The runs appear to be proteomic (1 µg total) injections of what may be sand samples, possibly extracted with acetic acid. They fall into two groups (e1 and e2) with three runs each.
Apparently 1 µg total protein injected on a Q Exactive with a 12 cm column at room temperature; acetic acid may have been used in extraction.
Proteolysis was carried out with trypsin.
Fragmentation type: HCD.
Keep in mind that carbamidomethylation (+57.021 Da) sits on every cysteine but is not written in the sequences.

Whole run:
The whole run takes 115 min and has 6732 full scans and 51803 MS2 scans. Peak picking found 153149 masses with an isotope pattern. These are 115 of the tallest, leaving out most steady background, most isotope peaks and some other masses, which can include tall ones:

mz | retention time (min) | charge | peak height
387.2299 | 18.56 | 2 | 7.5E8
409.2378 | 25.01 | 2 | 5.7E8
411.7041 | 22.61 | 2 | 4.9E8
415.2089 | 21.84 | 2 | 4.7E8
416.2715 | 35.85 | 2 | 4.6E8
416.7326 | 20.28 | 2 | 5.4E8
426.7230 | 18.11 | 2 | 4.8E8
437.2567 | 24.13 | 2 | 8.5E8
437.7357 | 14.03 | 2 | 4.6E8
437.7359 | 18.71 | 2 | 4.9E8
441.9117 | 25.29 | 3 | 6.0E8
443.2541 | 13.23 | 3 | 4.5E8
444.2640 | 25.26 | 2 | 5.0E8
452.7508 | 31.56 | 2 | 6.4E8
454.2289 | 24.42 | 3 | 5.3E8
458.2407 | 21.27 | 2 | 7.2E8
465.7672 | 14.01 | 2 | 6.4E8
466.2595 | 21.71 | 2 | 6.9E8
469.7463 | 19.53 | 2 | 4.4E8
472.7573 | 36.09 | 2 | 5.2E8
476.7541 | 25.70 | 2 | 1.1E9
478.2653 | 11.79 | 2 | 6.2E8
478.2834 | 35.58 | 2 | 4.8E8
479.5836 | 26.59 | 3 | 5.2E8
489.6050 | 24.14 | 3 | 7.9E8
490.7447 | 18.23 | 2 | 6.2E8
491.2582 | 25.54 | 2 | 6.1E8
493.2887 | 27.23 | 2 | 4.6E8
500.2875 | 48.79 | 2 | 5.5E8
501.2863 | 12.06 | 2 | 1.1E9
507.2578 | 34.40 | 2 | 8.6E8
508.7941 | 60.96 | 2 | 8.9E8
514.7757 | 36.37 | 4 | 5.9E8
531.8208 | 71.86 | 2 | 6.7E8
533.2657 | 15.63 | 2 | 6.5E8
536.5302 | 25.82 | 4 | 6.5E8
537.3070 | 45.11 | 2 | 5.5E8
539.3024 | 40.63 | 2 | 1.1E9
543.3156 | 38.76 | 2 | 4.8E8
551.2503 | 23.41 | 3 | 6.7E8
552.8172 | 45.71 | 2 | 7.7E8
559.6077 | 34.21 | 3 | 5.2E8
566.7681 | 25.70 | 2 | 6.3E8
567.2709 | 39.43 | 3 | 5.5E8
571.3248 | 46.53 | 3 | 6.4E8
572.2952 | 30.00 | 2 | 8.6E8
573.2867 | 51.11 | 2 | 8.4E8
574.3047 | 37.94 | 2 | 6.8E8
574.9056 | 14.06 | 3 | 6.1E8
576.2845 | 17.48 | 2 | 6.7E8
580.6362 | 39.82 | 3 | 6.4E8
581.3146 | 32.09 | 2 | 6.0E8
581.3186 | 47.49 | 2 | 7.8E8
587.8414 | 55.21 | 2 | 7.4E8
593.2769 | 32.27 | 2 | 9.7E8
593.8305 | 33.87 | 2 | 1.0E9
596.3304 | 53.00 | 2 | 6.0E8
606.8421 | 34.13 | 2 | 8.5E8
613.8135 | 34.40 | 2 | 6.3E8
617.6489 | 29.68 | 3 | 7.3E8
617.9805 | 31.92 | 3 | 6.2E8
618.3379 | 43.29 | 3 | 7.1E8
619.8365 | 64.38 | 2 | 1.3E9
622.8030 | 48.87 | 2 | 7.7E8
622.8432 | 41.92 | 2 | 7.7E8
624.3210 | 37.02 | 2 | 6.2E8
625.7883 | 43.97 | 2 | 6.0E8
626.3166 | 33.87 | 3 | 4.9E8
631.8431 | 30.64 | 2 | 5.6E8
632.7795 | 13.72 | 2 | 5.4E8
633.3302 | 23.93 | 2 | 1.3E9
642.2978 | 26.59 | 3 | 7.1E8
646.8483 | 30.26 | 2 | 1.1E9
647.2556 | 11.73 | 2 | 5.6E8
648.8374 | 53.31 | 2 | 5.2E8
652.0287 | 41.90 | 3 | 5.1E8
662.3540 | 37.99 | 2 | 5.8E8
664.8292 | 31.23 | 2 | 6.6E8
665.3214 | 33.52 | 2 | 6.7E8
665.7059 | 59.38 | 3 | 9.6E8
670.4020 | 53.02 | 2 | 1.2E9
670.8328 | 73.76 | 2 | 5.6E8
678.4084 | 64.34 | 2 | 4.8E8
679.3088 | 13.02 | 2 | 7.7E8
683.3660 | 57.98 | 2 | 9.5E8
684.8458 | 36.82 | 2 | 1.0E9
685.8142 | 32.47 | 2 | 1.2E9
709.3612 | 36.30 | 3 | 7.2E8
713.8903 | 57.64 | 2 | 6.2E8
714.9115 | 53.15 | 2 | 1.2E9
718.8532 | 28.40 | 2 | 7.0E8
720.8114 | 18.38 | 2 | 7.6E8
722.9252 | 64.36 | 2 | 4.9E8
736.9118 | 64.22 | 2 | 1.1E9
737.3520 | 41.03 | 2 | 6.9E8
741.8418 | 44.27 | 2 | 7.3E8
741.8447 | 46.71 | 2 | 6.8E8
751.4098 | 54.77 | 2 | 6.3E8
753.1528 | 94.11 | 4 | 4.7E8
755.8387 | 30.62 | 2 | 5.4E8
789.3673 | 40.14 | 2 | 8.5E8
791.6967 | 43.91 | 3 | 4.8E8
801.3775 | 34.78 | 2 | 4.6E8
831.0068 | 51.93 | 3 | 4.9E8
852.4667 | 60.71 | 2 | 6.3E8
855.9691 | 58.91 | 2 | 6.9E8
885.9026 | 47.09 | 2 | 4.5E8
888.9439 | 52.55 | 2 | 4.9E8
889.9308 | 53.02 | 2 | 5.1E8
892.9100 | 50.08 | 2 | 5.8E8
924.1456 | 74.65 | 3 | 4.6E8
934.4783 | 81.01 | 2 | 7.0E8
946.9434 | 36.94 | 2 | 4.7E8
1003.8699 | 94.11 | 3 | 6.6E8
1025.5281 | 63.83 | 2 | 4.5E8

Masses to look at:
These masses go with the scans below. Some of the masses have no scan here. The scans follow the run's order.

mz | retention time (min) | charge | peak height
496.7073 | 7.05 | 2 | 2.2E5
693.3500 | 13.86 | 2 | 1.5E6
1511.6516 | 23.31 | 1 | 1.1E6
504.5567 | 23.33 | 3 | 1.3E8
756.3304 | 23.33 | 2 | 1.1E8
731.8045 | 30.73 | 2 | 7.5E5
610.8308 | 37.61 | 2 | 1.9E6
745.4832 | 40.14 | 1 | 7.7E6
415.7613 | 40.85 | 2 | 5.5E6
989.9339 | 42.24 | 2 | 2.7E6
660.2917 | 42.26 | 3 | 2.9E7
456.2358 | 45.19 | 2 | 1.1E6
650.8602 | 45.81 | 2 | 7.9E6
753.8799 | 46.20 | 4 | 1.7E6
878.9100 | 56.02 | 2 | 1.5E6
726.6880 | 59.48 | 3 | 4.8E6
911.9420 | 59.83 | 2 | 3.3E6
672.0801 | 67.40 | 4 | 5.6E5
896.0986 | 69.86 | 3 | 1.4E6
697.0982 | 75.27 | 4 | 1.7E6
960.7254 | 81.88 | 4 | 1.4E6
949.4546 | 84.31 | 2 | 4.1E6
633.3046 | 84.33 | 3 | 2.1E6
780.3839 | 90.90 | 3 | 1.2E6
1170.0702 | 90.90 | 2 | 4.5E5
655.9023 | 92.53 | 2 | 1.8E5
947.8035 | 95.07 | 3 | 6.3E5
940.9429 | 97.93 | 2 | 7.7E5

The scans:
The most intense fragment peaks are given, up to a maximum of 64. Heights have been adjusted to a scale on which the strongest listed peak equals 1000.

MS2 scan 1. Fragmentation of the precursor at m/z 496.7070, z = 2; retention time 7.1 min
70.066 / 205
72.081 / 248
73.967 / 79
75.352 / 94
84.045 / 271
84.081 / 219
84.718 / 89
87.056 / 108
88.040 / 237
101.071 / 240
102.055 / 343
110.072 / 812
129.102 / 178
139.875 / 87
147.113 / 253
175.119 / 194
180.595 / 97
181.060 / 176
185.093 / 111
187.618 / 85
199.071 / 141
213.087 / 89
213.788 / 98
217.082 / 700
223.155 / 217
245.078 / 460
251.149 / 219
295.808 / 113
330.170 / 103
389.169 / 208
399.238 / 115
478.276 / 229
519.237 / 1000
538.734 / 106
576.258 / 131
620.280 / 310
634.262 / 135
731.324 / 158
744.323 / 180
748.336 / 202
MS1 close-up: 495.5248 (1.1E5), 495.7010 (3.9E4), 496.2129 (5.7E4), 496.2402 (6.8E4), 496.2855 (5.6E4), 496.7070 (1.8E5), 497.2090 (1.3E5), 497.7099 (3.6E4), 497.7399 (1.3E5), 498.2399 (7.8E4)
Match: DEQTPCSR
Estimated probability: 0.90
Fragment assignments: 70.066 is imm. P, 84.045 is imm. E-H2O, 88.040 is a1, 101.071 is imm. Q, 102.055 is imm. E, 175.119 is y1, 217.082 is a2, 245.078 is b2, 519.237 is y4, 620.280 is y5, 731.324 is y6-NH3, 748.336 is y6

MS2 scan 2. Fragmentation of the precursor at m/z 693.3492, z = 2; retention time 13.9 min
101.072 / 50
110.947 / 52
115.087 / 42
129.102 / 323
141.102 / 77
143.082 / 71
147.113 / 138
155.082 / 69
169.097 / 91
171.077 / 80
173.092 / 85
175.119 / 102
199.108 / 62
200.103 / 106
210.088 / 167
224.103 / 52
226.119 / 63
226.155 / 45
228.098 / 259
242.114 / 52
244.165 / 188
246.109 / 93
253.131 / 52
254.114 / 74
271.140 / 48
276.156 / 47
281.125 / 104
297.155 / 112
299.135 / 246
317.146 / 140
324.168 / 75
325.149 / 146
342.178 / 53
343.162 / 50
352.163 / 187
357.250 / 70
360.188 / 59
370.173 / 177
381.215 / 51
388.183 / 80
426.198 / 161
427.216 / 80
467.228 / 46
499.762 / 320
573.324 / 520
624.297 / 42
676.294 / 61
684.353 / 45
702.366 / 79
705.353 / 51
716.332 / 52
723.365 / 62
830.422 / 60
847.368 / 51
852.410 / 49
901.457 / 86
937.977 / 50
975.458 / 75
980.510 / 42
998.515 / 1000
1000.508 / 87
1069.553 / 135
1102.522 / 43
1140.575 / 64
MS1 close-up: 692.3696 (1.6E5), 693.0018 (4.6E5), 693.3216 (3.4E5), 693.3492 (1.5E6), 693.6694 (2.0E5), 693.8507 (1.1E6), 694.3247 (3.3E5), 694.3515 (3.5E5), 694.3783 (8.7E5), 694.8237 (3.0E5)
Match: GSTAAPAQEPTVEK
Estimated probability: 0.99
Fragment assignments: 101.072 is imm. Q, 115.087 is internal AA-CO, 129.102 is y1-H2O, 141.102 is internal AP-CO, 143.082 is internal AA, 147.113 is y1, 155.082 is internal TA-H2O, 169.097 is internal AP, 173.092 is internal TA, 199.108 is internal PT, 200.103 is internal AQ, 228.098 is b3-H2O, 246.109 is b3, 276.156 is y2, 297.155 is internal PAQ, 299.135 is b4-H2O, 317.146 is b4, 360.188 is a5, 370.173 is b5-H2O, 388.183 is b5, 426.198 is internal PAQE, 427.216 is internal EPTV, 467.228 is b6-H2O, 499.762 is y9^2, 573.324 is y5, 624.297 is internal PAQEPT, 702.366 is y6, 830.422 is y7, 901.457 is y8, 980.510 is y9-H2O, 998.515 is y9, 1069.553 is y10

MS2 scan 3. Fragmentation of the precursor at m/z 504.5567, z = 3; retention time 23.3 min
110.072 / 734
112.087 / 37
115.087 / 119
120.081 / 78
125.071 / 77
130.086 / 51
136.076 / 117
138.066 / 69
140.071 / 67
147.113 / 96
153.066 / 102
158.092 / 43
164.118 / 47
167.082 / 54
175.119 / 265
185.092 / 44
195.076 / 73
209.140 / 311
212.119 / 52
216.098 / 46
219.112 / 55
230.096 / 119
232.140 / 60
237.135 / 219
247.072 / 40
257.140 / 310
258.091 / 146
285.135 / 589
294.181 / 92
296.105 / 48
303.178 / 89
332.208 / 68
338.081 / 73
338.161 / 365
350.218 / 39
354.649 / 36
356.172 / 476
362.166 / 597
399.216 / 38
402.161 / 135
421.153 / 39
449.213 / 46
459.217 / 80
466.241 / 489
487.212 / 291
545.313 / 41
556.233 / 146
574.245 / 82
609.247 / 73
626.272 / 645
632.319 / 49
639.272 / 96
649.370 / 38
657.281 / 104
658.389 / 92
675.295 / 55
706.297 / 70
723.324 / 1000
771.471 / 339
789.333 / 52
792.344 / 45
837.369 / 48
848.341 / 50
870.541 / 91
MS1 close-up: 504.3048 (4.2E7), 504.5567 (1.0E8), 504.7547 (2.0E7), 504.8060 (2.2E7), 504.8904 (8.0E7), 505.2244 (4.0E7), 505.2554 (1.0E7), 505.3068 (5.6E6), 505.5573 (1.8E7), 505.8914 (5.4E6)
Match: HFAMSTNPCYQR
Estimated probability: 0.99
Fragment assignments: 110.072 is imm. H, 112.087 is imm. R-NH3, 120.081 is imm. F, 136.076 is imm. Y, 158.092 is y1-NH3, 175.119 is y1, 216.098 is internal TN, 219.112 is internal FA, 230.096 is internal PC-CO, 257.140 is a2, 258.091 is internal PC, 285.135 is b2, 303.178 is y2, 338.161 is b3-H2O, 356.172 is b3, 362.166 is y5^2, 421.153 is internal PCY, 449.213 is y3-NH3, 459.217 is a4, 466.241 is y3, 487.212 is b4, 556.233 is b5-H2O, 574.245 is b5, 609.247 is y4-NH3, 626.272 is y4, 657.281 is b6-H2O, 675.295 is b6, 706.297 is y5-NH3, 723.324 is y5, 789.333 is b7, 837.369 is y6
Likely also present: HVILLAEGR, 2+, precursor 504.30. Ions: 232.140 is y2, 237.135 is b2, 350.218 is b3, 658.389 is y6, 771.471 is y7, 870.541 is y8

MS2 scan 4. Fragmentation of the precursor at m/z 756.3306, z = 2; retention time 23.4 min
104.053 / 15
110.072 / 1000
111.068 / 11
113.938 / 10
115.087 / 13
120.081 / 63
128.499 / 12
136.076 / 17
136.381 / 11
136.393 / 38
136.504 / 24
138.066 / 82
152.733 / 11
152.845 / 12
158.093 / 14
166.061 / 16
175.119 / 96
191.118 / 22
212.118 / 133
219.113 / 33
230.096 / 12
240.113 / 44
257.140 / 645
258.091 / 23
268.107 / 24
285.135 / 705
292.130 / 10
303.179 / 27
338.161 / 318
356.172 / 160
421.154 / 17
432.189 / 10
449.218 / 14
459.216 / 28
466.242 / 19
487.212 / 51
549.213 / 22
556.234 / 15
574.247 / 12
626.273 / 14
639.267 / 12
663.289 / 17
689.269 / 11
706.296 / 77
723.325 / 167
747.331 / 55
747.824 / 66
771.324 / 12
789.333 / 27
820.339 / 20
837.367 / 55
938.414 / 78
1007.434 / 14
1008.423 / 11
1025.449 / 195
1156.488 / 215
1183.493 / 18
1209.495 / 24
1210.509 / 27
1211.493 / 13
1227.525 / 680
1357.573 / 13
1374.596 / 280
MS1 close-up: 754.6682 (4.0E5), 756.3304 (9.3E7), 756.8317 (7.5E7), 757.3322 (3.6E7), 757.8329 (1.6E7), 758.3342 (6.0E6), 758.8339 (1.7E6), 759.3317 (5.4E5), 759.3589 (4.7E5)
The same neutral mass as scan 3, at another charge and at about the same time. Shared peaks include scan 3's b5, b7, y1, y2, y3, y4, y5 and y6.
Match: HFAMSTNPCYQR
Estimated probability: 0.99
Fragment assignments: 104.053 is imm. M, 110.072 is imm. H, 120.081 is imm. F, 136.076 is imm. Y, 158.093 is y1-NH3, 175.119 is y1, 191.118 is internal FA-CO, 219.113 is internal FA, 230.096 is internal PC-CO, 257.140 is a2, 258.091 is internal PC, 285.135 is b2, 292.130 is internal YQ, 303.179 is y2, 338.161 is b3-H2O, 356.172 is b3, 421.154 is internal PCY, 449.218 is y3-NH3, 459.216 is a4, 466.242 is y3, 487.212 is b4, 549.213 is internal PCYQ, 556.234 is b5-H2O, 574.247 is b5, 626.273 is y4, 706.296 is y5-NH3, 723.325 is y5, 747.331 is p-H2O^2, 747.824 is p-NH3^2, 771.324 is b7-H2O, 789.333 is b7, 820.339 is y6-NH3, 837.367 is y6, 938.414 is y7, 1007.434 is y8-H2O, 1008.423 is y8-NH3, 1025.449 is y8, 1156.488 is y9, 1210.509 is y10-NH3, 1227.525 is y10, 1357.573 is y11-NH3, 1374.596 is y11

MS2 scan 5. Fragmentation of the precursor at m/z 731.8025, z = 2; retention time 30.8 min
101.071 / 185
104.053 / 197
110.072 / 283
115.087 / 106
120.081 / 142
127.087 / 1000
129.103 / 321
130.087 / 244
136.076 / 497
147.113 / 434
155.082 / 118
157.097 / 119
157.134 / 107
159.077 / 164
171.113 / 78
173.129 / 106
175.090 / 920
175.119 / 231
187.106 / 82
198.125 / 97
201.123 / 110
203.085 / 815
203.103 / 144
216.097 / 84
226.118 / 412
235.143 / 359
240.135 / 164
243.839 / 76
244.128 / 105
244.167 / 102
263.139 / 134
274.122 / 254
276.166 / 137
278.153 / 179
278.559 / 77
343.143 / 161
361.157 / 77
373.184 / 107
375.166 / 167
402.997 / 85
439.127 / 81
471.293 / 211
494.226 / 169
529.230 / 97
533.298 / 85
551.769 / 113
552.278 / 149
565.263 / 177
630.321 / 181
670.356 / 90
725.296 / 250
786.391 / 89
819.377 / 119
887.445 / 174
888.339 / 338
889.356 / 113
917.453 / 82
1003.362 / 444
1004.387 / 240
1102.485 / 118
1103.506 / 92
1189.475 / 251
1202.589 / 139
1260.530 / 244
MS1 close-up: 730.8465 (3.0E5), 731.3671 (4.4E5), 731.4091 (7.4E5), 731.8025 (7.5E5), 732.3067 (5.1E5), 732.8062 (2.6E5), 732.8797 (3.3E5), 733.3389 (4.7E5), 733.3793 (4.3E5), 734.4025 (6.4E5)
Match: AMASVDYCASEMK
Estimated probability: 0.99
Fragment assignments: 104.053 is imm. M, 129.103 is y1-H2O, 130.087 is y1-NH3, 136.076 is imm. Y, 147.113 is y1, 175.090 is a2, 203.085 is b2, 274.122 is b3, 278.153 is y2, 343.143 is b4-H2O, 361.157 is b4, 439.127 is internal DYC, 494.226 is y4, 565.263 is y5, 725.296 is y6, 1189.475 is y10, 1260.530 is y11

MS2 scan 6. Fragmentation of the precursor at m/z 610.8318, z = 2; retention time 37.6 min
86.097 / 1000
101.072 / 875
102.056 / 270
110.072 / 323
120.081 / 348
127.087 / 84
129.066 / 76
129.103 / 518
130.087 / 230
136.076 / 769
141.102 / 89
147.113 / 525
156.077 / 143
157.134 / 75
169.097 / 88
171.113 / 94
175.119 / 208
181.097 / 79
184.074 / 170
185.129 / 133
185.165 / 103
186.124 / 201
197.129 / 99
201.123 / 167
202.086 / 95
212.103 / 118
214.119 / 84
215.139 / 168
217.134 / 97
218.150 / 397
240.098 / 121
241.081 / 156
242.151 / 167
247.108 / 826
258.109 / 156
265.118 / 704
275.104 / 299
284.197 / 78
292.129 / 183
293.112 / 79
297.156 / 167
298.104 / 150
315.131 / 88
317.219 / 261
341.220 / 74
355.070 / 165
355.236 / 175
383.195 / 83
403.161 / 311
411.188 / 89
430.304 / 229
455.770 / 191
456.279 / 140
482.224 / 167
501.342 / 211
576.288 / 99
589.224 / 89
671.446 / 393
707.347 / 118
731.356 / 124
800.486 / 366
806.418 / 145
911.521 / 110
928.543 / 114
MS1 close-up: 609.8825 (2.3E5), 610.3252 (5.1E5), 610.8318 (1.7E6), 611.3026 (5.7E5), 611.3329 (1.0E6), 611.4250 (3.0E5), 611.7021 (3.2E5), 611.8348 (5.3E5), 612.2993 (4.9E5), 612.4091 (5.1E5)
Match: EYQEGLALVAK
Estimated probability: 0.99
Fragment assignments: 86.097 is imm. L/I, 101.072 is imm. Q, 102.056 is a1, 129.103 is y1-H2O, 130.087 is y1-NH3, 136.076 is imm. Y, 147.113 is y1, 157.134 is internal LA-CO, 171.113 is internal GL, 185.129 is internal LA, 201.123 is y2-NH3, 218.150 is y2, 240.098 is internal QE-H2O, 242.151 is internal GLA, 258.109 is internal QE, 265.118 is a2, 275.104 is b2-H2O, 284.197 is internal ALV, 292.129 is internal YQ, 293.112 is b2, 315.131 is internal QEG, 317.219 is y3, 355.236 is internal GLAL, 403.161 is b3-H2O, 430.304 is y4, 455.770 is y9-H2O^2, 501.342 is y5, 589.224 is b5-H2O, 671.446 is y7, 800.486 is y8, 911.521 is y9-NH3, 928.543 is y9

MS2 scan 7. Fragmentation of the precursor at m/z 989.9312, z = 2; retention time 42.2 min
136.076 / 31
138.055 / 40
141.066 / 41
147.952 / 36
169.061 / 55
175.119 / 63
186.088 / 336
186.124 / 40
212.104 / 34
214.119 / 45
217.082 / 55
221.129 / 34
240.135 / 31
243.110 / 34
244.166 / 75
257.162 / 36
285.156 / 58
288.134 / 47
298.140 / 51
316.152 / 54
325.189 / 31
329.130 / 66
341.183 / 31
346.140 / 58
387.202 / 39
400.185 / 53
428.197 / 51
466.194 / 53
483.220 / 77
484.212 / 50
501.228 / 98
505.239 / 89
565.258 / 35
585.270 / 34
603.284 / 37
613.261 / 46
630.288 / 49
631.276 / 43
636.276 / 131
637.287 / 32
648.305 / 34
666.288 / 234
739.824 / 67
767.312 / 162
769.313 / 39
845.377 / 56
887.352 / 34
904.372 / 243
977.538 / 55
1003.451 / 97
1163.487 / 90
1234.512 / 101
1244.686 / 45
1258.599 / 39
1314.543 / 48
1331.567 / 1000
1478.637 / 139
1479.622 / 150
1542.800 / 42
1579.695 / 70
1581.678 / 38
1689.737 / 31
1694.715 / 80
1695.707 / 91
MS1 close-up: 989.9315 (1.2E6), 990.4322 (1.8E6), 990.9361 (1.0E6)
Match: ANVDTFPACVHMMSNER
Estimated probability: 0.99
Fragment assignments: 169.061 is b2-NH3, 175.119 is y1, 186.088 is b2, 186.124 is internal NV-CO, 214.119 is internal NV, 217.082 is internal DT, 257.162 is a3, 285.156 is b3, 298.140 is internal VDT-H2O, 316.152 is internal VDT, 329.130 is internal PAC, 400.185 is b4, 428.197 is internal PACV, 483.220 is b5-H2O, 484.212 is b5-NH3, 501.228 is b5, 505.239 is y4, 565.258 is internal PACVH, 630.288 is b6-H2O, 631.276 is b6-NH3, 636.276 is y5, 648.305 is b6, 666.288 is y11^2, 739.824 is y12^2, 767.312 is y6, 887.352 is y7-NH3, 904.372 is y7, 1003.451 is y8, 1163.487 is y9, 1234.512 is y10, 1314.543 is y11-NH3, 1331.567 is y11, 1478.637 is y12, 1579.695 is y13, 1694.715 is y14, 1695.707 is y14 iso1

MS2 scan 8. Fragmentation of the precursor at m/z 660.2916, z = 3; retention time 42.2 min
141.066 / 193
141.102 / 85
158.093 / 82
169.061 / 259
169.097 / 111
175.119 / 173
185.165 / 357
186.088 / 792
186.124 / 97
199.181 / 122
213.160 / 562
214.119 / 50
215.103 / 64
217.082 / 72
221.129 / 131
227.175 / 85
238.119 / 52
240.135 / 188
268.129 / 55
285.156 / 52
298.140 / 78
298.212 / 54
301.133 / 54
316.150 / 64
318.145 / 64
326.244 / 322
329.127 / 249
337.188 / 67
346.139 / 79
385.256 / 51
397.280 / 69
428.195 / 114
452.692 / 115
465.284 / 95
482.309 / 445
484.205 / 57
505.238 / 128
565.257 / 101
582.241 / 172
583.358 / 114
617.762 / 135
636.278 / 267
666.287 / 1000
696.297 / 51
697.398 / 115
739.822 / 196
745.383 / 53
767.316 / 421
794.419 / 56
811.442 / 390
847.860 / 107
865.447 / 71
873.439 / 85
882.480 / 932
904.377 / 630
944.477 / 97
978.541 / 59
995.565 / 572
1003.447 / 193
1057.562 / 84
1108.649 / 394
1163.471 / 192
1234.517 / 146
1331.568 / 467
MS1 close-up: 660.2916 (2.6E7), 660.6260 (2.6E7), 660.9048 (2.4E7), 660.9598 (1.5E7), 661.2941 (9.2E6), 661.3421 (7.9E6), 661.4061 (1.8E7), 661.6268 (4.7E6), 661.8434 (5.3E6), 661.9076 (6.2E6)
Same neutral mass as scan 7, in a different charge state and at about the same time. Recurring here: scan 7's y6, y7, y8, y9, y10, y11, y11^2 and y12^2.
Match: ANVDTFPACVHMMSNER
Estimated probability: 0.99
Fragment assignments: 141.102 is internal PA-CO, 158.093 is a2, 169.061 is b2-NH3, 169.097 is internal PA, 175.119 is y1, 186.088 is b2, 186.124 is internal NV-CO, 214.119 is internal NV, 215.103 is internal VD, 217.082 is internal DT, 268.129 is b3-NH3, 285.156 is b3, 298.140 is internal VDT-H2O, 316.150 is internal VDT, 329.127 is internal PAC, 428.195 is internal PACV, 452.692 is y7^2, 484.205 is b5-NH3, 505.238 is y4, 565.257 is internal PACVH, 582.241 is y9^2, 617.762 is y10^2, 636.278 is y5, 666.287 is y11^2, 696.297 is internal PACVHM, 739.822 is y12^2, 767.316 is y6, 847.860 is y14^2, 904.377 is y7, 1003.447 is y8, 1163.471 is y9, 1234.517 is y10, 1331.568 is y11
Likely also present: LVIIANNTPPLR, 2+, precursor 660.90. Ions: 213.160 is b2, 326.244 is b3, 385.256 is y3, 482.309 is y4, 583.358 is y5, 697.398 is y6, 811.442 is y7, 882.480 is y8, 995.565 is y9, 1108.649 is y10

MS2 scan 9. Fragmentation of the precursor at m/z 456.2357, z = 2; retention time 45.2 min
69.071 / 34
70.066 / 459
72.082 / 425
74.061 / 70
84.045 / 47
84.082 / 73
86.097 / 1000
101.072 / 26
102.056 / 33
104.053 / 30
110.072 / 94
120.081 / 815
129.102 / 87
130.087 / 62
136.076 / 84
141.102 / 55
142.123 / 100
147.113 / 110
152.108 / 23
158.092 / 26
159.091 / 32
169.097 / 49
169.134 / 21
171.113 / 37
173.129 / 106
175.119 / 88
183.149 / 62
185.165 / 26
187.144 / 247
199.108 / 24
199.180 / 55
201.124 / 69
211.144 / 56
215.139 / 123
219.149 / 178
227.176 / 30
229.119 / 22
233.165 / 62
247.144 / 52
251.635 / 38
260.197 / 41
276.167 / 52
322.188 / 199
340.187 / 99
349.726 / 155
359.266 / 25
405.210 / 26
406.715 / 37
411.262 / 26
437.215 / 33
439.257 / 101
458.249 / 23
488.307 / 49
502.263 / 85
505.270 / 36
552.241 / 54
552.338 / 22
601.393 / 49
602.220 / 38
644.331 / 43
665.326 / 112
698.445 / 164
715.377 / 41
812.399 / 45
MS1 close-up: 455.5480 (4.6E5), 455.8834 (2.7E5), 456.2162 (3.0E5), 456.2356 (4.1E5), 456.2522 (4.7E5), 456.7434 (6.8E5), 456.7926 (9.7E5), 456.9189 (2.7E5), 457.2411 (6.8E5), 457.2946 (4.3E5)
Match: VFIDDFR
Estimated probability: 0.99
Fragment assignments: 72.082 is imm. V, 86.097 is imm. L/I, 120.081 is imm. F, 158.092 is y1-NH3, 175.119 is y1, 201.124 is internal ID-CO, 219.149 is a2, 229.119 is internal ID, 247.144 is b2, 322.188 is y2, 437.215 is y3, 552.241 is y4, 665.326 is y5, 812.399 is y6
Likely also present: ITPLEVLK, 2+, precursor 456.79. Ions: 147.113 is y1, 215.139 is b2, 260.197 is y2, 359.266 is y3, 488.307 is y4, 601.393 is y5, 698.445 is y6

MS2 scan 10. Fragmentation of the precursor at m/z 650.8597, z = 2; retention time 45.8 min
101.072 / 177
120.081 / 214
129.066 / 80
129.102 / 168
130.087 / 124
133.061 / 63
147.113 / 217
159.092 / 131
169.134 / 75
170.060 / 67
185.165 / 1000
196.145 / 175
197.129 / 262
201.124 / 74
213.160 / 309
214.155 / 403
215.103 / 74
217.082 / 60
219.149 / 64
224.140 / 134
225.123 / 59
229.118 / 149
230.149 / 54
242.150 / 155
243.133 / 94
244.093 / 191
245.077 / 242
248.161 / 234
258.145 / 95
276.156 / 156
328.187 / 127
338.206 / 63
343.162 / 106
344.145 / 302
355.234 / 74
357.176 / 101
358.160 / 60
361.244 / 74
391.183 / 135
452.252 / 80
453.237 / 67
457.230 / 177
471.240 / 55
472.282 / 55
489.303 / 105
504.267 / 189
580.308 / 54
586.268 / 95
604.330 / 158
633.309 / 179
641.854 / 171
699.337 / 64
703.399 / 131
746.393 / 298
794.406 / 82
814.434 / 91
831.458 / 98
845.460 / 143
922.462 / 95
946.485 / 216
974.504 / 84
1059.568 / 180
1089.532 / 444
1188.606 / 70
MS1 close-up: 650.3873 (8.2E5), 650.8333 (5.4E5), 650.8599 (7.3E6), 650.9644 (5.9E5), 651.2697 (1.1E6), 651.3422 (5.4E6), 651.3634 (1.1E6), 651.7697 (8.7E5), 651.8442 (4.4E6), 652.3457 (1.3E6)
Match: QLLDQVDQITK
Estimated probability: 0.99
Fragment assignments: 101.072 is a1, 129.102 is y1-H2O, 130.087 is y1-NH3, 147.113 is y1, 214.155 is a2, 224.140 is b2-H2O, 225.123 is b2-NH3, 230.149 is y2-H2O, 242.150 is b2, 248.161 is y2, 338.206 is b3-NH3, 343.162 is internal DQV, 355.234 is b3, 357.176 is internal LDQ, 361.244 is y3, 452.252 is b4-H2O, 453.237 is b4-NH3, 472.282 is y4-NH3, 489.303 is y4, 580.308 is b5-H2O, 604.330 is y5, 641.854 is p-H2O^2, 703.399 is y6, 794.406 is b7-H2O, 814.434 is y7-NH3, 831.458 is y7, 922.462 is b8-H2O, 946.485 is y8, 1059.568 is y9
Likely also present: LVDEVIELDEK, 2+, precursor 651.34. Ions: 213.160 is b2, 276.156 is y2, 328.187 is b3, 391.183 is y3, 457.230 is b4, 504.267 is y4, 633.309 is y5, 746.393 is y6, 845.460 is y7, 974.504 is y8, 1089.532 is y9, 1188.606 is y10

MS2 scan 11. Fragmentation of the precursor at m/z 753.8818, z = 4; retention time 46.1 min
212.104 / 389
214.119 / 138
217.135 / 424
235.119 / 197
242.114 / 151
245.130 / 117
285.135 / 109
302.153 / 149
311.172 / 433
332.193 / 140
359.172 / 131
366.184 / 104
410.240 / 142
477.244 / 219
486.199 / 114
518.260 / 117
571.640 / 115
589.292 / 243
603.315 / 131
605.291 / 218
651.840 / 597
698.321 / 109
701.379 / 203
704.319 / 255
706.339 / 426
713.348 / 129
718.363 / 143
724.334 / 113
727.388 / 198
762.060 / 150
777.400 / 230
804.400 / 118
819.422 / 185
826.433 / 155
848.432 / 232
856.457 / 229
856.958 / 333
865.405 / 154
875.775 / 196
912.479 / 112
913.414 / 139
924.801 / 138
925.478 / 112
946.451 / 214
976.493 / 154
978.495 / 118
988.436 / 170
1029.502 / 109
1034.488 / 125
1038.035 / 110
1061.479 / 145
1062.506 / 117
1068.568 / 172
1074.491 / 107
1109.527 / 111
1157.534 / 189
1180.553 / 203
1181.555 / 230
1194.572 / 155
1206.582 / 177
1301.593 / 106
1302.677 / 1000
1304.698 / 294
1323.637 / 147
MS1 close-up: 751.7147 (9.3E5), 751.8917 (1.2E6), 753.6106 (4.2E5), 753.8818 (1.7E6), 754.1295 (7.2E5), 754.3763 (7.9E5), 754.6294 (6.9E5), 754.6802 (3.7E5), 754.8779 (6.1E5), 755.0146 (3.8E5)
Match: SGPFNVEAHYAQPNVVPHNQVHIGSWK
Estimated probability: 0.90
Fragment assignments: 214.119 is a3, 242.114 is b3, 311.172 is internal PNV, 359.172 is internal PFN, 410.240 is internal PNVV, 477.244 is y4, 486.199 is b5-NH3, 603.315 is y10^2, 651.840 is y11^2, 701.379 is y12^2, 713.348 is internal PHNQVH, 727.388 is y6, 804.400 is y21^3, 856.457 is y15^2, 856.958 is y15^2 iso1, 1068.568 is y9, 1301.593 is b12, 1302.677 is y11

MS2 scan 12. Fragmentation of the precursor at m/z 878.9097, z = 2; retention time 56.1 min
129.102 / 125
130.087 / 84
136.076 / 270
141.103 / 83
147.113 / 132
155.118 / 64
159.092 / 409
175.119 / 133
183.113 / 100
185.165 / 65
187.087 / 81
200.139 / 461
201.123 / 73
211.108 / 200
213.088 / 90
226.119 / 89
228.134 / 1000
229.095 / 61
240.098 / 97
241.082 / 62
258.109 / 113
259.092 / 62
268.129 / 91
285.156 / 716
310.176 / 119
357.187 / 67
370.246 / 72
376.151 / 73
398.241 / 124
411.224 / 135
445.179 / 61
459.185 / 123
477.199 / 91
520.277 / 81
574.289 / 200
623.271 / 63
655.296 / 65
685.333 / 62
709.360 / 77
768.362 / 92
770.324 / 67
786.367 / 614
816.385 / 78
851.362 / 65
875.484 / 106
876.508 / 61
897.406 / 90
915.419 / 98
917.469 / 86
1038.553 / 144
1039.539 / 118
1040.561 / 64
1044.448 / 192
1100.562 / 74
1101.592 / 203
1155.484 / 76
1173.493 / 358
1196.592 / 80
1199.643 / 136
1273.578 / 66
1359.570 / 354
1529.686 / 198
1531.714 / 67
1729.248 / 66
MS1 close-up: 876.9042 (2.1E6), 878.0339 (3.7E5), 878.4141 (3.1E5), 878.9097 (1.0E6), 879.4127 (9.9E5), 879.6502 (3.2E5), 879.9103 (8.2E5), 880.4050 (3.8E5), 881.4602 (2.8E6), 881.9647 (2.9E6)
Match: NLGLWEEEPDYTYK
Estimated probability: 0.99
Fragment assignments: 129.102 is y1-H2O, 130.087 is y1-NH3, 136.076 is imm. Y, 147.113 is y1, 159.092 is imm. W, 200.139 is a2, 211.108 is b2-NH3, 213.088 is internal PD, 228.134 is b2, 241.082 is internal EE-H2O, 259.092 is internal EE, 268.129 is b3-NH3, 285.156 is b3, 310.176 is y2, 370.246 is a4, 376.151 is internal PDY, 398.241 is b4, 411.224 is y3, 477.199 is internal PDYT, 574.289 is y4, 768.362 is y6-H2O, 786.367 is y6, 897.406 is y7-H2O, 915.419 is y7, 1044.448 is y8, 1155.484 is y9-H2O, 1173.493 is y9, 1359.570 is y10, 1529.686 is y12

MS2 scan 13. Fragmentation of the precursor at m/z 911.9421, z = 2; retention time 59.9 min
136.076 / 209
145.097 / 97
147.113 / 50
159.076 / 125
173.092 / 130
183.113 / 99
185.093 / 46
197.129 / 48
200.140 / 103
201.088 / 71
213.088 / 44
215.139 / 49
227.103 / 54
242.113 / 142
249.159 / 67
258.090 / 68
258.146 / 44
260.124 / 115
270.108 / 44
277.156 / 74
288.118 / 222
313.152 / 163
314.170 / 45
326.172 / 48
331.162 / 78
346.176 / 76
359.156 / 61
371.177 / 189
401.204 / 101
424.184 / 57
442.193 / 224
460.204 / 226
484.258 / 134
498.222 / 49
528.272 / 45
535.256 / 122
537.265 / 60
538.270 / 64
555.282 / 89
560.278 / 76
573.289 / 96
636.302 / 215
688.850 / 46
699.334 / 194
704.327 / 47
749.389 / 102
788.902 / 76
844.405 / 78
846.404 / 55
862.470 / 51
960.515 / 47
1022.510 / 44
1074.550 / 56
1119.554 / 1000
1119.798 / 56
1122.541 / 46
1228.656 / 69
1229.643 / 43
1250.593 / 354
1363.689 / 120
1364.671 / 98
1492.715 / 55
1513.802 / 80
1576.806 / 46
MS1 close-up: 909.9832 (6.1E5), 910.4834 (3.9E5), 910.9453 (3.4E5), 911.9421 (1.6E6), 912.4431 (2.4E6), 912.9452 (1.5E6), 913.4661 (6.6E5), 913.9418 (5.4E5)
Match: TASAEIMPCLLTCVEK
Estimated probability: 0.99
Fragment assignments: 145.097 is a2, 147.113 is y1, 159.076 is internal AS, 173.092 is b2, 197.129 is internal LT-H2O, 201.088 is internal AE, 215.139 is internal LT, 242.113 is b3-H2O, 258.090 is internal PC, 258.146 is y2-H2O, 260.124 is b3, 270.108 is internal SAE-H2O, 288.118 is internal SAE, 313.152 is b4-H2O, 314.170 is internal AEI, 331.162 is b4, 359.156 is internal ASAE, 371.177 is internal PCL, 401.204 is internal SAEI, 442.193 is b5-H2O, 460.204 is b5, 484.258 is internal PCLL, 535.256 is y4, 555.282 is b6-H2O, 560.278 is y9^2, 573.289 is b6, 636.302 is y5, 704.327 is b7, 749.389 is y6, 862.470 is y7, 1022.510 is y8, 1119.554 is y9, 1250.593 is y10, 1363.689 is y11, 1492.715 is y12

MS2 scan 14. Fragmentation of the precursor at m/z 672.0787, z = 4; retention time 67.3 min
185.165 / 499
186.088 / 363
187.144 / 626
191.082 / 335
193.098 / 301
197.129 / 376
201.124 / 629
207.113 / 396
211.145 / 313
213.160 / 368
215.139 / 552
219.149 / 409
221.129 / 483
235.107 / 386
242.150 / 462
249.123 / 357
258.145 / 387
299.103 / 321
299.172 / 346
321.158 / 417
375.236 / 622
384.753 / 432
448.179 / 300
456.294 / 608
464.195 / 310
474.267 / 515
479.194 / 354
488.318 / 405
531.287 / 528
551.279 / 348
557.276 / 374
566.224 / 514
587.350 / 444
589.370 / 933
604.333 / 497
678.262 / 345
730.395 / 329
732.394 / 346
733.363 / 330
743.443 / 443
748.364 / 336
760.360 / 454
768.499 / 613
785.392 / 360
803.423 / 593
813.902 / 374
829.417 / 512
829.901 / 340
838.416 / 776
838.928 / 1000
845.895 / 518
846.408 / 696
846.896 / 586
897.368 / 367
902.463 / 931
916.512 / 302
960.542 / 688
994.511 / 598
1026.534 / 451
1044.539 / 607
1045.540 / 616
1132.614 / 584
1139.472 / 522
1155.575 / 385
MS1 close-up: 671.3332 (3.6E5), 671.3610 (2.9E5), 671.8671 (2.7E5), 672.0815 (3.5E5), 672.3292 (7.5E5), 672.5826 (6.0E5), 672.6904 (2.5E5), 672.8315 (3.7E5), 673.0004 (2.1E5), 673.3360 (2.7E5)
Match: GAGYTFGQDISETFNHSNGLTLISR
Estimated probability: 0.90
Fragment assignments: 186.088 is b3, 375.236 is y3, 488.318 is y4, 589.370 is y5, 730.395 is y13^2, 829.417 is y15-H2O^2, 829.901 is y15-NH3^2, 838.416 is y15^2, 897.368 is b9, 960.542 is y9

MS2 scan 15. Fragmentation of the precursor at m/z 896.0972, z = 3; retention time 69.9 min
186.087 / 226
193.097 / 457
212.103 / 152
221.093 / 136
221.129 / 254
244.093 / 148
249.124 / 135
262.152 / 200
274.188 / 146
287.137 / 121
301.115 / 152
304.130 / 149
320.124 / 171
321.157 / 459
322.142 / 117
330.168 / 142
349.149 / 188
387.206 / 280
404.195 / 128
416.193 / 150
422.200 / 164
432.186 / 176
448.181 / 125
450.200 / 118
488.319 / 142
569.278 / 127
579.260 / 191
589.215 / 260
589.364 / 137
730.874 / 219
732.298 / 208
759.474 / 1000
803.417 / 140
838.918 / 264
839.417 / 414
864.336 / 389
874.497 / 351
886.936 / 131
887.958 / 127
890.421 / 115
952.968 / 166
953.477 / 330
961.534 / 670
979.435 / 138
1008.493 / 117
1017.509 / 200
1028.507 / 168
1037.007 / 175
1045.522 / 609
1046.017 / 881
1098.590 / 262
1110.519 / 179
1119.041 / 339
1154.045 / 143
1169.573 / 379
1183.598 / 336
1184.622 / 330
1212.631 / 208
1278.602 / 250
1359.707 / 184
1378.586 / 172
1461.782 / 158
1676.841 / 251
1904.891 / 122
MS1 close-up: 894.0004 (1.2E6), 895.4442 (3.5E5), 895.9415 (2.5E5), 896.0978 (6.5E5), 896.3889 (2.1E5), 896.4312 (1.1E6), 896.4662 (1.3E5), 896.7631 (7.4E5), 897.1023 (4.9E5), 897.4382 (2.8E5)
Relative to scan 14, this peptide measures about 0.98 Da heavier. Shared peaks include that scan's b3, y4 and y5. Moved by the same mass, divided by the ion's charge: scan 14's y9 to 961.534, y13^2 to 730.874, y15^2 to 838.918.
Match: GAGYTFGQDISETFNHSN(deam)GLTLISR
Estimated probability: 0.99
Fragment assignments: 186.087 is b3, 193.097 is internal GY-CO, 221.093 is internal GY, 221.129 is internal TF-CO, 244.093 is internal QD, 249.124 is internal TF, 262.152 is y2, 301.115 is internal GQD, 304.130 is internal GYT-H2O, 321.157 is a4, 322.142 is internal GYT, 330.168 is internal ISE, 349.149 is b4, 432.186 is b5-H2O, 448.181 is internal FGQD, 450.200 is b5, 488.319 is y4, 579.260 is b6-H2O, 589.364 is y5, 730.874 is y13^2, 759.474 is y7, 838.918 is y15^2, 839.417 is y15^2 iso1, 874.497 is y8, 886.936 is y16-NH3^2, 890.421 is p-NH3^3, 952.968 is y17^2, 953.477 is y17^2 iso1, 961.534 is y9, 1008.493 is y18-NH3^2, 1037.007 is y19-NH3^2, 1045.522 is y19^2, 1046.017 is y19^2 iso1, 1098.590 is y10, 1110.519 is y20-NH3^2, 1119.041 is y20^2, 1169.573 is y21^2, 1212.631 is y11, 1359.707 is y12, 1676.841 is y15

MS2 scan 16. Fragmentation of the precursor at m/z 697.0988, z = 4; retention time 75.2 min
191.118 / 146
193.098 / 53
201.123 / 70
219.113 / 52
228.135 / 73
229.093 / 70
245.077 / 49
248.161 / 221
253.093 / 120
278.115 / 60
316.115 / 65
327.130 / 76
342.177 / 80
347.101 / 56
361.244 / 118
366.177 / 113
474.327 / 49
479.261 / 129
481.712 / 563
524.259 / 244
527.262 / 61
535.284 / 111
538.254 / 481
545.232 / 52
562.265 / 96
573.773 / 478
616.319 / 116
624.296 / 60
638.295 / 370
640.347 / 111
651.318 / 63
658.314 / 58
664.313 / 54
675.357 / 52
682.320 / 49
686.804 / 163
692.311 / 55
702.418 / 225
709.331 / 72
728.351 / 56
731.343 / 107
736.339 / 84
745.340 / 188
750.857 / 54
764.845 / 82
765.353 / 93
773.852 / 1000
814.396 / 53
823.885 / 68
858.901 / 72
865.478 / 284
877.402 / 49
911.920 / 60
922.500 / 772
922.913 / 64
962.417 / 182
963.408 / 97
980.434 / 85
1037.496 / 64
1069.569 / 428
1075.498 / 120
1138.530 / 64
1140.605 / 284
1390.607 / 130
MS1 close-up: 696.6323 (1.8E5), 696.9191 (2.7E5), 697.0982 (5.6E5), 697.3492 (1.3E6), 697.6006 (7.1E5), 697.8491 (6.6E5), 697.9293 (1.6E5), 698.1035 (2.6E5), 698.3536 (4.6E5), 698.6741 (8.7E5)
Match: HDILHACDIAEDVGVAFGYNNLITK
Estimated probability: 0.99
Fragment assignments: 191.118 is internal AF-CO, 219.113 is internal AF, 228.135 is internal NL, 229.093 is internal NN, 245.077 is internal ED, 248.161 is y2, 253.093 is b2, 278.115 is internal YN, 316.115 is internal AED, 342.177 is internal NNL, 347.101 is internal ACD, 361.244 is y3, 366.177 is b3, 474.327 is y4, 479.261 is b4, 481.712 is b8^2, 535.284 is y9^2, 538.254 is b9^2, 573.773 is b10^2, 616.319 is b5, 638.295 is b11^2, 686.804 is b12-H2O^2, 702.418 is y6, 736.339 is b13-H2O^2, 745.340 is b13^2, 764.845 is b14-H2O^2, 765.353 is b14-H2O^2 iso1, 773.852 is b14^2, 858.901 is b16^2, 865.478 is y7, 922.500 is y8, 962.417 is b8, 1069.569 is y9, 1075.498 is b9, 1140.605 is y10, 1390.607 is b12

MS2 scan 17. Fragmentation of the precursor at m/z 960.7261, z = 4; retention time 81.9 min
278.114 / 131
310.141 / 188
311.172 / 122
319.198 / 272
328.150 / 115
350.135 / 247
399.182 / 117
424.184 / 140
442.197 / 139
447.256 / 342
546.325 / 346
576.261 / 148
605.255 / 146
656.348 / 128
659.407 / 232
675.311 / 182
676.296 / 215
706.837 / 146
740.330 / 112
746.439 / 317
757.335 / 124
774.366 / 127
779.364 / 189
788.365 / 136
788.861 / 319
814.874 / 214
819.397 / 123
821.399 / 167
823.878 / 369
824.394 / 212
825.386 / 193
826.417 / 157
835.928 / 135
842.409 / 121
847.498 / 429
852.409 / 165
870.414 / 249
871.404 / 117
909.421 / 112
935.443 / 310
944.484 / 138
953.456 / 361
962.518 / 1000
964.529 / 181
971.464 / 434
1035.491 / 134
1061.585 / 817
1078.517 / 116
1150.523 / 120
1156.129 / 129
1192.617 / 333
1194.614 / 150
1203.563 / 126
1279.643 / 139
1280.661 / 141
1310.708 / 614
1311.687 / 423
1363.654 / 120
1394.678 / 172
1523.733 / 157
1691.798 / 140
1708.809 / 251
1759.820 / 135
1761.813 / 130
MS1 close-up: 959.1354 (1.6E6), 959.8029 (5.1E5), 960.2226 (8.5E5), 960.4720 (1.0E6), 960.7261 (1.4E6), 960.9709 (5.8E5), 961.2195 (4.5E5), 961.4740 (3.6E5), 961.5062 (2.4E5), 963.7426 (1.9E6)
Match: EPHMVYLTPETNYAIGSIIGEENSMVDTSLVQTAK as its M+2 isotope
Estimated probability: 0.95
Fragment assignments: 278.114 is internal NY, 310.141 is internal TPE-H2O, 319.198 is y3, 328.150 is internal TPE, 447.256 is y4, 546.325 is y5, 576.261 is b5-H2O, 605.255 is internal PETNY, 659.407 is y6, 676.296 is internal PETNYA, 706.837 is b12^2, 746.439 is y7, 757.335 is b6, 779.364 is b13-H2O^2, 788.365 is b13^2, 788.861 is b13^2 iso1, 814.874 is b14-H2O^2, 823.878 is b14^2, 847.498 is y8, 852.409 is b7-H2O, 870.414 is b7, 871.404 is b15-H2O^2, 953.456 is b8-H2O, 962.518 is y9, 971.464 is b8, 1061.585 is y10, 1192.617 is y11, 1279.643 is y12, 1691.798 is y16-NH3, 1708.809 is y16, 1759.820 is b15

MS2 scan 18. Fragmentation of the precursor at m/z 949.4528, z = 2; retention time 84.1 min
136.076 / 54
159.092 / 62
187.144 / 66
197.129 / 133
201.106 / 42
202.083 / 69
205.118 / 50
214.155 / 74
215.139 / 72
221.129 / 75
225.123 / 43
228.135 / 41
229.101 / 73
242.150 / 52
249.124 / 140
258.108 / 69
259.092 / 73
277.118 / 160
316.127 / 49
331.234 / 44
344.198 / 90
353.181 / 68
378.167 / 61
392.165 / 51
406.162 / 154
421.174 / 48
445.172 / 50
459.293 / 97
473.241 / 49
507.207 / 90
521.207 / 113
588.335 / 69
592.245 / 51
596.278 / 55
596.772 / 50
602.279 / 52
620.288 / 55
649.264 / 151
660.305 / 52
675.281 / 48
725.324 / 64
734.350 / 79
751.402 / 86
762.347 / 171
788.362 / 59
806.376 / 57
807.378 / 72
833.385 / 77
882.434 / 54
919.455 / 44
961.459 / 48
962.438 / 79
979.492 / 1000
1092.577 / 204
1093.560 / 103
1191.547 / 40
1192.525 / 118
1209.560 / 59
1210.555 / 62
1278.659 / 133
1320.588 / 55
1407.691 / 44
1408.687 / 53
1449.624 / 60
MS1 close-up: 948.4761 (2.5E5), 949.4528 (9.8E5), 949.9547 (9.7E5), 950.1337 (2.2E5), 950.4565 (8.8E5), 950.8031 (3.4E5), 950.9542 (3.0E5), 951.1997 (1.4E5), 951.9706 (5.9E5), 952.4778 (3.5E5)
Match: QLQDELDHMVQELNSV
Estimated probability: 0.90
Fragment assignments: 205.118 is y2, 214.155 is a2, 225.123 is b2-NH3, 242.150 is b2, 353.181 is b3-NH3, 596.278 is b5-H2O, 596.772 is b10-NH3^2, 660.305 is b11-H2O^2, 725.324 is b12-NH3^2, 919.455 is y8, 962.438 is b8-NH3, 1191.547 is b10-H2O, 1192.525 is b10-NH3, 1209.560 is b10, 1210.555 is b10 iso1, 1320.588 is b11-NH3, 1449.624 is b12-NH3
Likely also present: LTFEEWLPMYEQLAK, 2+, precursor 949.48. Ions: 215.139 is b2, 331.234 is y3, 459.293 is y4, 588.335 is y5, 620.288 is b5, 751.402 is y6, 806.376 is b6, 882.434 is y7, 979.492 is y8, 1092.577 is y9, 1278.659 is y10, 1407.691 is y11

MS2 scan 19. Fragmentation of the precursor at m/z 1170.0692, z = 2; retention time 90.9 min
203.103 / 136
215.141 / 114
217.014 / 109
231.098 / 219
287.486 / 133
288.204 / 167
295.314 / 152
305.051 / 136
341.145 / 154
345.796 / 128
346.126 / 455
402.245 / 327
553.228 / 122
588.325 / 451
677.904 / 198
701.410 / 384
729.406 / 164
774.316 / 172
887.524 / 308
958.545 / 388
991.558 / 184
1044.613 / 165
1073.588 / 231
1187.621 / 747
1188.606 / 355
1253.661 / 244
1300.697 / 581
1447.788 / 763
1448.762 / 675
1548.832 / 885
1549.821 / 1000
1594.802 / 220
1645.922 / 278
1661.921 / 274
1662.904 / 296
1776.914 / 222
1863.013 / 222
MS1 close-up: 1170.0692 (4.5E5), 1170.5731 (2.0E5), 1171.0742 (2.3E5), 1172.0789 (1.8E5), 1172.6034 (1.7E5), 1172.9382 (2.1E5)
Match: TEDMSNLTFLNDASVLWNLR
Estimated probability: 0.99
Fragment assignments: 203.103 is a2, 215.141 is internal LT, 231.098 is b2, 288.204 is y2, 346.126 is b3, 402.245 is y3, 588.325 is y4, 701.410 is y5, 887.524 is y7, 958.545 is y8, 1073.588 is y9, 1187.621 is y10, 1300.697 is y11, 1447.788 is y12, 1548.832 is y13, 1661.921 is y14, 1863.013 is y16

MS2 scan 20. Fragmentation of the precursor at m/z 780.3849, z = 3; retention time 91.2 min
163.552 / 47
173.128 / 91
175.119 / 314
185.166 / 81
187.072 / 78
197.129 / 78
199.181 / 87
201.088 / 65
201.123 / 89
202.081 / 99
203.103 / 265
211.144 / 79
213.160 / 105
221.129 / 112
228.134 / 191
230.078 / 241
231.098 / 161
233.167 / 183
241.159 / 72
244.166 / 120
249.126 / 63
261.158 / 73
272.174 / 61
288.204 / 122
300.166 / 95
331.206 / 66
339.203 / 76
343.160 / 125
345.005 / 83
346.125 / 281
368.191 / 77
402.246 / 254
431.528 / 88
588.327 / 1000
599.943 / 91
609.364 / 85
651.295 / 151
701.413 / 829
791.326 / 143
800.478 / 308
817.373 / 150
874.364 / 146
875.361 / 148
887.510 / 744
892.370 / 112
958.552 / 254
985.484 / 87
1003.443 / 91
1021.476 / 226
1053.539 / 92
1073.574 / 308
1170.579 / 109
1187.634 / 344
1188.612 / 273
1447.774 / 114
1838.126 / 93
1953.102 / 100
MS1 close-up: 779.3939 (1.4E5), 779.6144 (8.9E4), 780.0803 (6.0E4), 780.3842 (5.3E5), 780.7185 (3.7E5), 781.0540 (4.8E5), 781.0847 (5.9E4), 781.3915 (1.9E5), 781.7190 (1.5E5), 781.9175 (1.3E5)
Same neutral mass as scan 19, at another charge and at about the same time. The peaks in common include that scan's y2, y3, y4, y5, y7, y8, y9 and y12.
Match: TEDMSNLTFLNDASVLWNLR
Estimated probability: 0.99
Fragment assignments: 175.119 is y1, 185.166 is internal VL-CO, 187.072 is internal DA, 202.081 is internal SN, 203.103 is a2, 213.160 is internal VL, 221.129 is internal TF-CO, 228.134 is internal NL, 230.078 is internal ND, 231.098 is b2, 233.167 is internal FL-CO, 249.126 is internal TF, 261.158 is internal FL, 288.204 is y2, 343.160 is internal LND, 346.125 is b3, 402.246 is y3, 588.327 is y4, 701.413 is y5, 791.326 is b7, 800.478 is y6, 874.364 is b8-H2O, 875.361 is b8-H2O iso1, 887.510 is y7, 892.370 is b8, 958.552 is y8, 1073.574 is y9, 1447.774 is y12

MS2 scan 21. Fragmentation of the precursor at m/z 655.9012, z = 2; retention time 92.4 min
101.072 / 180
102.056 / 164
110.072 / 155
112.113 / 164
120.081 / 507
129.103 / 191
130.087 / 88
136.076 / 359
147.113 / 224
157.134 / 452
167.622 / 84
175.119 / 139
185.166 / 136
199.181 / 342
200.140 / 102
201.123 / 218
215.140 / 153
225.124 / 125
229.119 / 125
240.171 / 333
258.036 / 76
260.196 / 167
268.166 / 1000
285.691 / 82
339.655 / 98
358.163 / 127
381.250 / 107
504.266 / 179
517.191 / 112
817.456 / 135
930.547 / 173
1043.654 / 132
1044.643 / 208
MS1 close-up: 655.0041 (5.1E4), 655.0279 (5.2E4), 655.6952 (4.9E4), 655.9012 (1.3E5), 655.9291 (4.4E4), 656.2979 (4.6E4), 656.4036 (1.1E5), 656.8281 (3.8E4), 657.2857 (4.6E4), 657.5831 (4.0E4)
Match: unknown

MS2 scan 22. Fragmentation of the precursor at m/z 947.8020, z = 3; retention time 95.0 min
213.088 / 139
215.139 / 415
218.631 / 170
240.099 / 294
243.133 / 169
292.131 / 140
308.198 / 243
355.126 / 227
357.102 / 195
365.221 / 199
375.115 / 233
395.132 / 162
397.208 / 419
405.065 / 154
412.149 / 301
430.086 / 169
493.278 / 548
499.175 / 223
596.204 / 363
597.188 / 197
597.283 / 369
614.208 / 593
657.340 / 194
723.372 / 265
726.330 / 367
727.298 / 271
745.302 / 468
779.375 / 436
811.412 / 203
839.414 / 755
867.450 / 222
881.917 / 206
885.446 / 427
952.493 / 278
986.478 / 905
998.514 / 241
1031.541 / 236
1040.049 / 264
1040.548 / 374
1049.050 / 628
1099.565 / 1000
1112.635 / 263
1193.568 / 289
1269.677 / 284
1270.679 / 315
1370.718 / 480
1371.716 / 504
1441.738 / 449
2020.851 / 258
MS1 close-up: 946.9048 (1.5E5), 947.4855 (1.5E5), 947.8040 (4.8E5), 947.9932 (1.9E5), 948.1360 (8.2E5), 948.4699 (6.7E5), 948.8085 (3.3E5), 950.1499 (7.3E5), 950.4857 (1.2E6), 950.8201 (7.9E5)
Match: EQDGSDLPPLGQYATGILFLEAESYK
Estimated probability: 0.90
Fragment assignments: 215.139 is internal LE-CO, 240.099 is b2-H2O, 243.133 is internal LE, 292.131 is internal QY, 308.198 is internal LPP, 355.126 is b3-H2O, 365.221 is internal PPLG, 375.115 is internal DGSD, 397.208 is y3, 412.149 is b4-H2O, 493.278 is internal PPLGQ, 499.175 is b5-H2O, 597.283 is y5, 614.208 is b6-H2O, 726.330 is y6, 745.302 is b7, 839.414 is y7, 986.478 is y8, 1040.049 is y19-H2O^2, 1040.548 is y19-H2O^2 iso1, 1049.050 is y19^2, 1099.565 is y9, 1269.677 is y11, 1270.679 is y11 iso1, 1370.718 is y12, 1371.716 is y12 iso1

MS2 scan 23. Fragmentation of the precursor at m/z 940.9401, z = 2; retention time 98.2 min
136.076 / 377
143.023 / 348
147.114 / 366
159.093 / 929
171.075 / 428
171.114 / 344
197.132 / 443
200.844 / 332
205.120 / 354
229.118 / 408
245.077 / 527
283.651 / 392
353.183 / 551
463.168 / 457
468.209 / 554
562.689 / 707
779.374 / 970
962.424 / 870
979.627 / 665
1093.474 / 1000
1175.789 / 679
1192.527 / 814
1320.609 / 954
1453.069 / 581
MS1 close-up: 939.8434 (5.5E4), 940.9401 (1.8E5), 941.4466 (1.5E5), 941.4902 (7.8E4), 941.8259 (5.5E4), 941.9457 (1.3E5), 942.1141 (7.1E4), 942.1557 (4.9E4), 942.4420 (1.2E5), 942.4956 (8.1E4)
Match: (pyro)-QLQDELDHMVQELNSV
Estimated probability: 0.90
Fragment assignments: 197.132 is a2, 205.120 is y2, 353.183 is b3, 468.209 is b4, 962.424 is b8, 1093.474 is b9, 1192.527 is b10, 1320.609 is b11

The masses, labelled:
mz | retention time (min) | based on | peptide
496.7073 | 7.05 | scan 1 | DEQTPCSR
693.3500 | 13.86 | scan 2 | GSTAAPAQEPTVEK
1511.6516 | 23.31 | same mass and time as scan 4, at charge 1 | HFAMSTNPCYQR
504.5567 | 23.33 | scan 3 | HFAMSTNPCYQR
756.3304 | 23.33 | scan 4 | HFAMSTNPCYQR
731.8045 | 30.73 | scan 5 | AMASVDYCASEMK
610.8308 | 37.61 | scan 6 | EYQEGLALVAK
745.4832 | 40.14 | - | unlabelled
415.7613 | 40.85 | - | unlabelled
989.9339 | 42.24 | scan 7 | ANVDTFPACVHMMSNER
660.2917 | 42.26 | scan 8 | ANVDTFPACVHMMSNER
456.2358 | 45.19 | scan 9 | VFIDDFR
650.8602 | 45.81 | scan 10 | QLLDQVDQITK
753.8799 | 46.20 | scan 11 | SGPFNVEAHYAQPNVVPHNQVHIGSWK
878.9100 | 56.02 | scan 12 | NLGLWEEEPDYTYK
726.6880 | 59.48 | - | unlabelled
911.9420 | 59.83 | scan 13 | TASAEIMPCLLTCVEK
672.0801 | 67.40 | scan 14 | GAGYTFGQDISETFNHSNGLTLISR
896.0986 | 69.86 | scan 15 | GAGYTFGQDISETFNHSN(deam)GLTLISR
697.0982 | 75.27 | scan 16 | HDILHACDIAEDVGVAFGYNNLITK
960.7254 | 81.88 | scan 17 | EPHMVYLTPETNYAIGSIIGEENSMVDTSLVQTAK as its M+2 isotope
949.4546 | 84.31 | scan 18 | QLQDELDHMVQELNSV
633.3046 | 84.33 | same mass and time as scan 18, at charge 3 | QLQDELDHMVQELNSV
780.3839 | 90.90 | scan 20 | TEDMSNLTFLNDASVLWNLR
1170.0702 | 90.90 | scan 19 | TEDMSNLTFLNDASVLWNLR
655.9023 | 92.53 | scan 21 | unlabelled
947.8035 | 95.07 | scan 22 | EQDGSDLPPLGQYATGILFLEAESYK
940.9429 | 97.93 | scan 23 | (pyro)-QLQDELDHMVQELNSV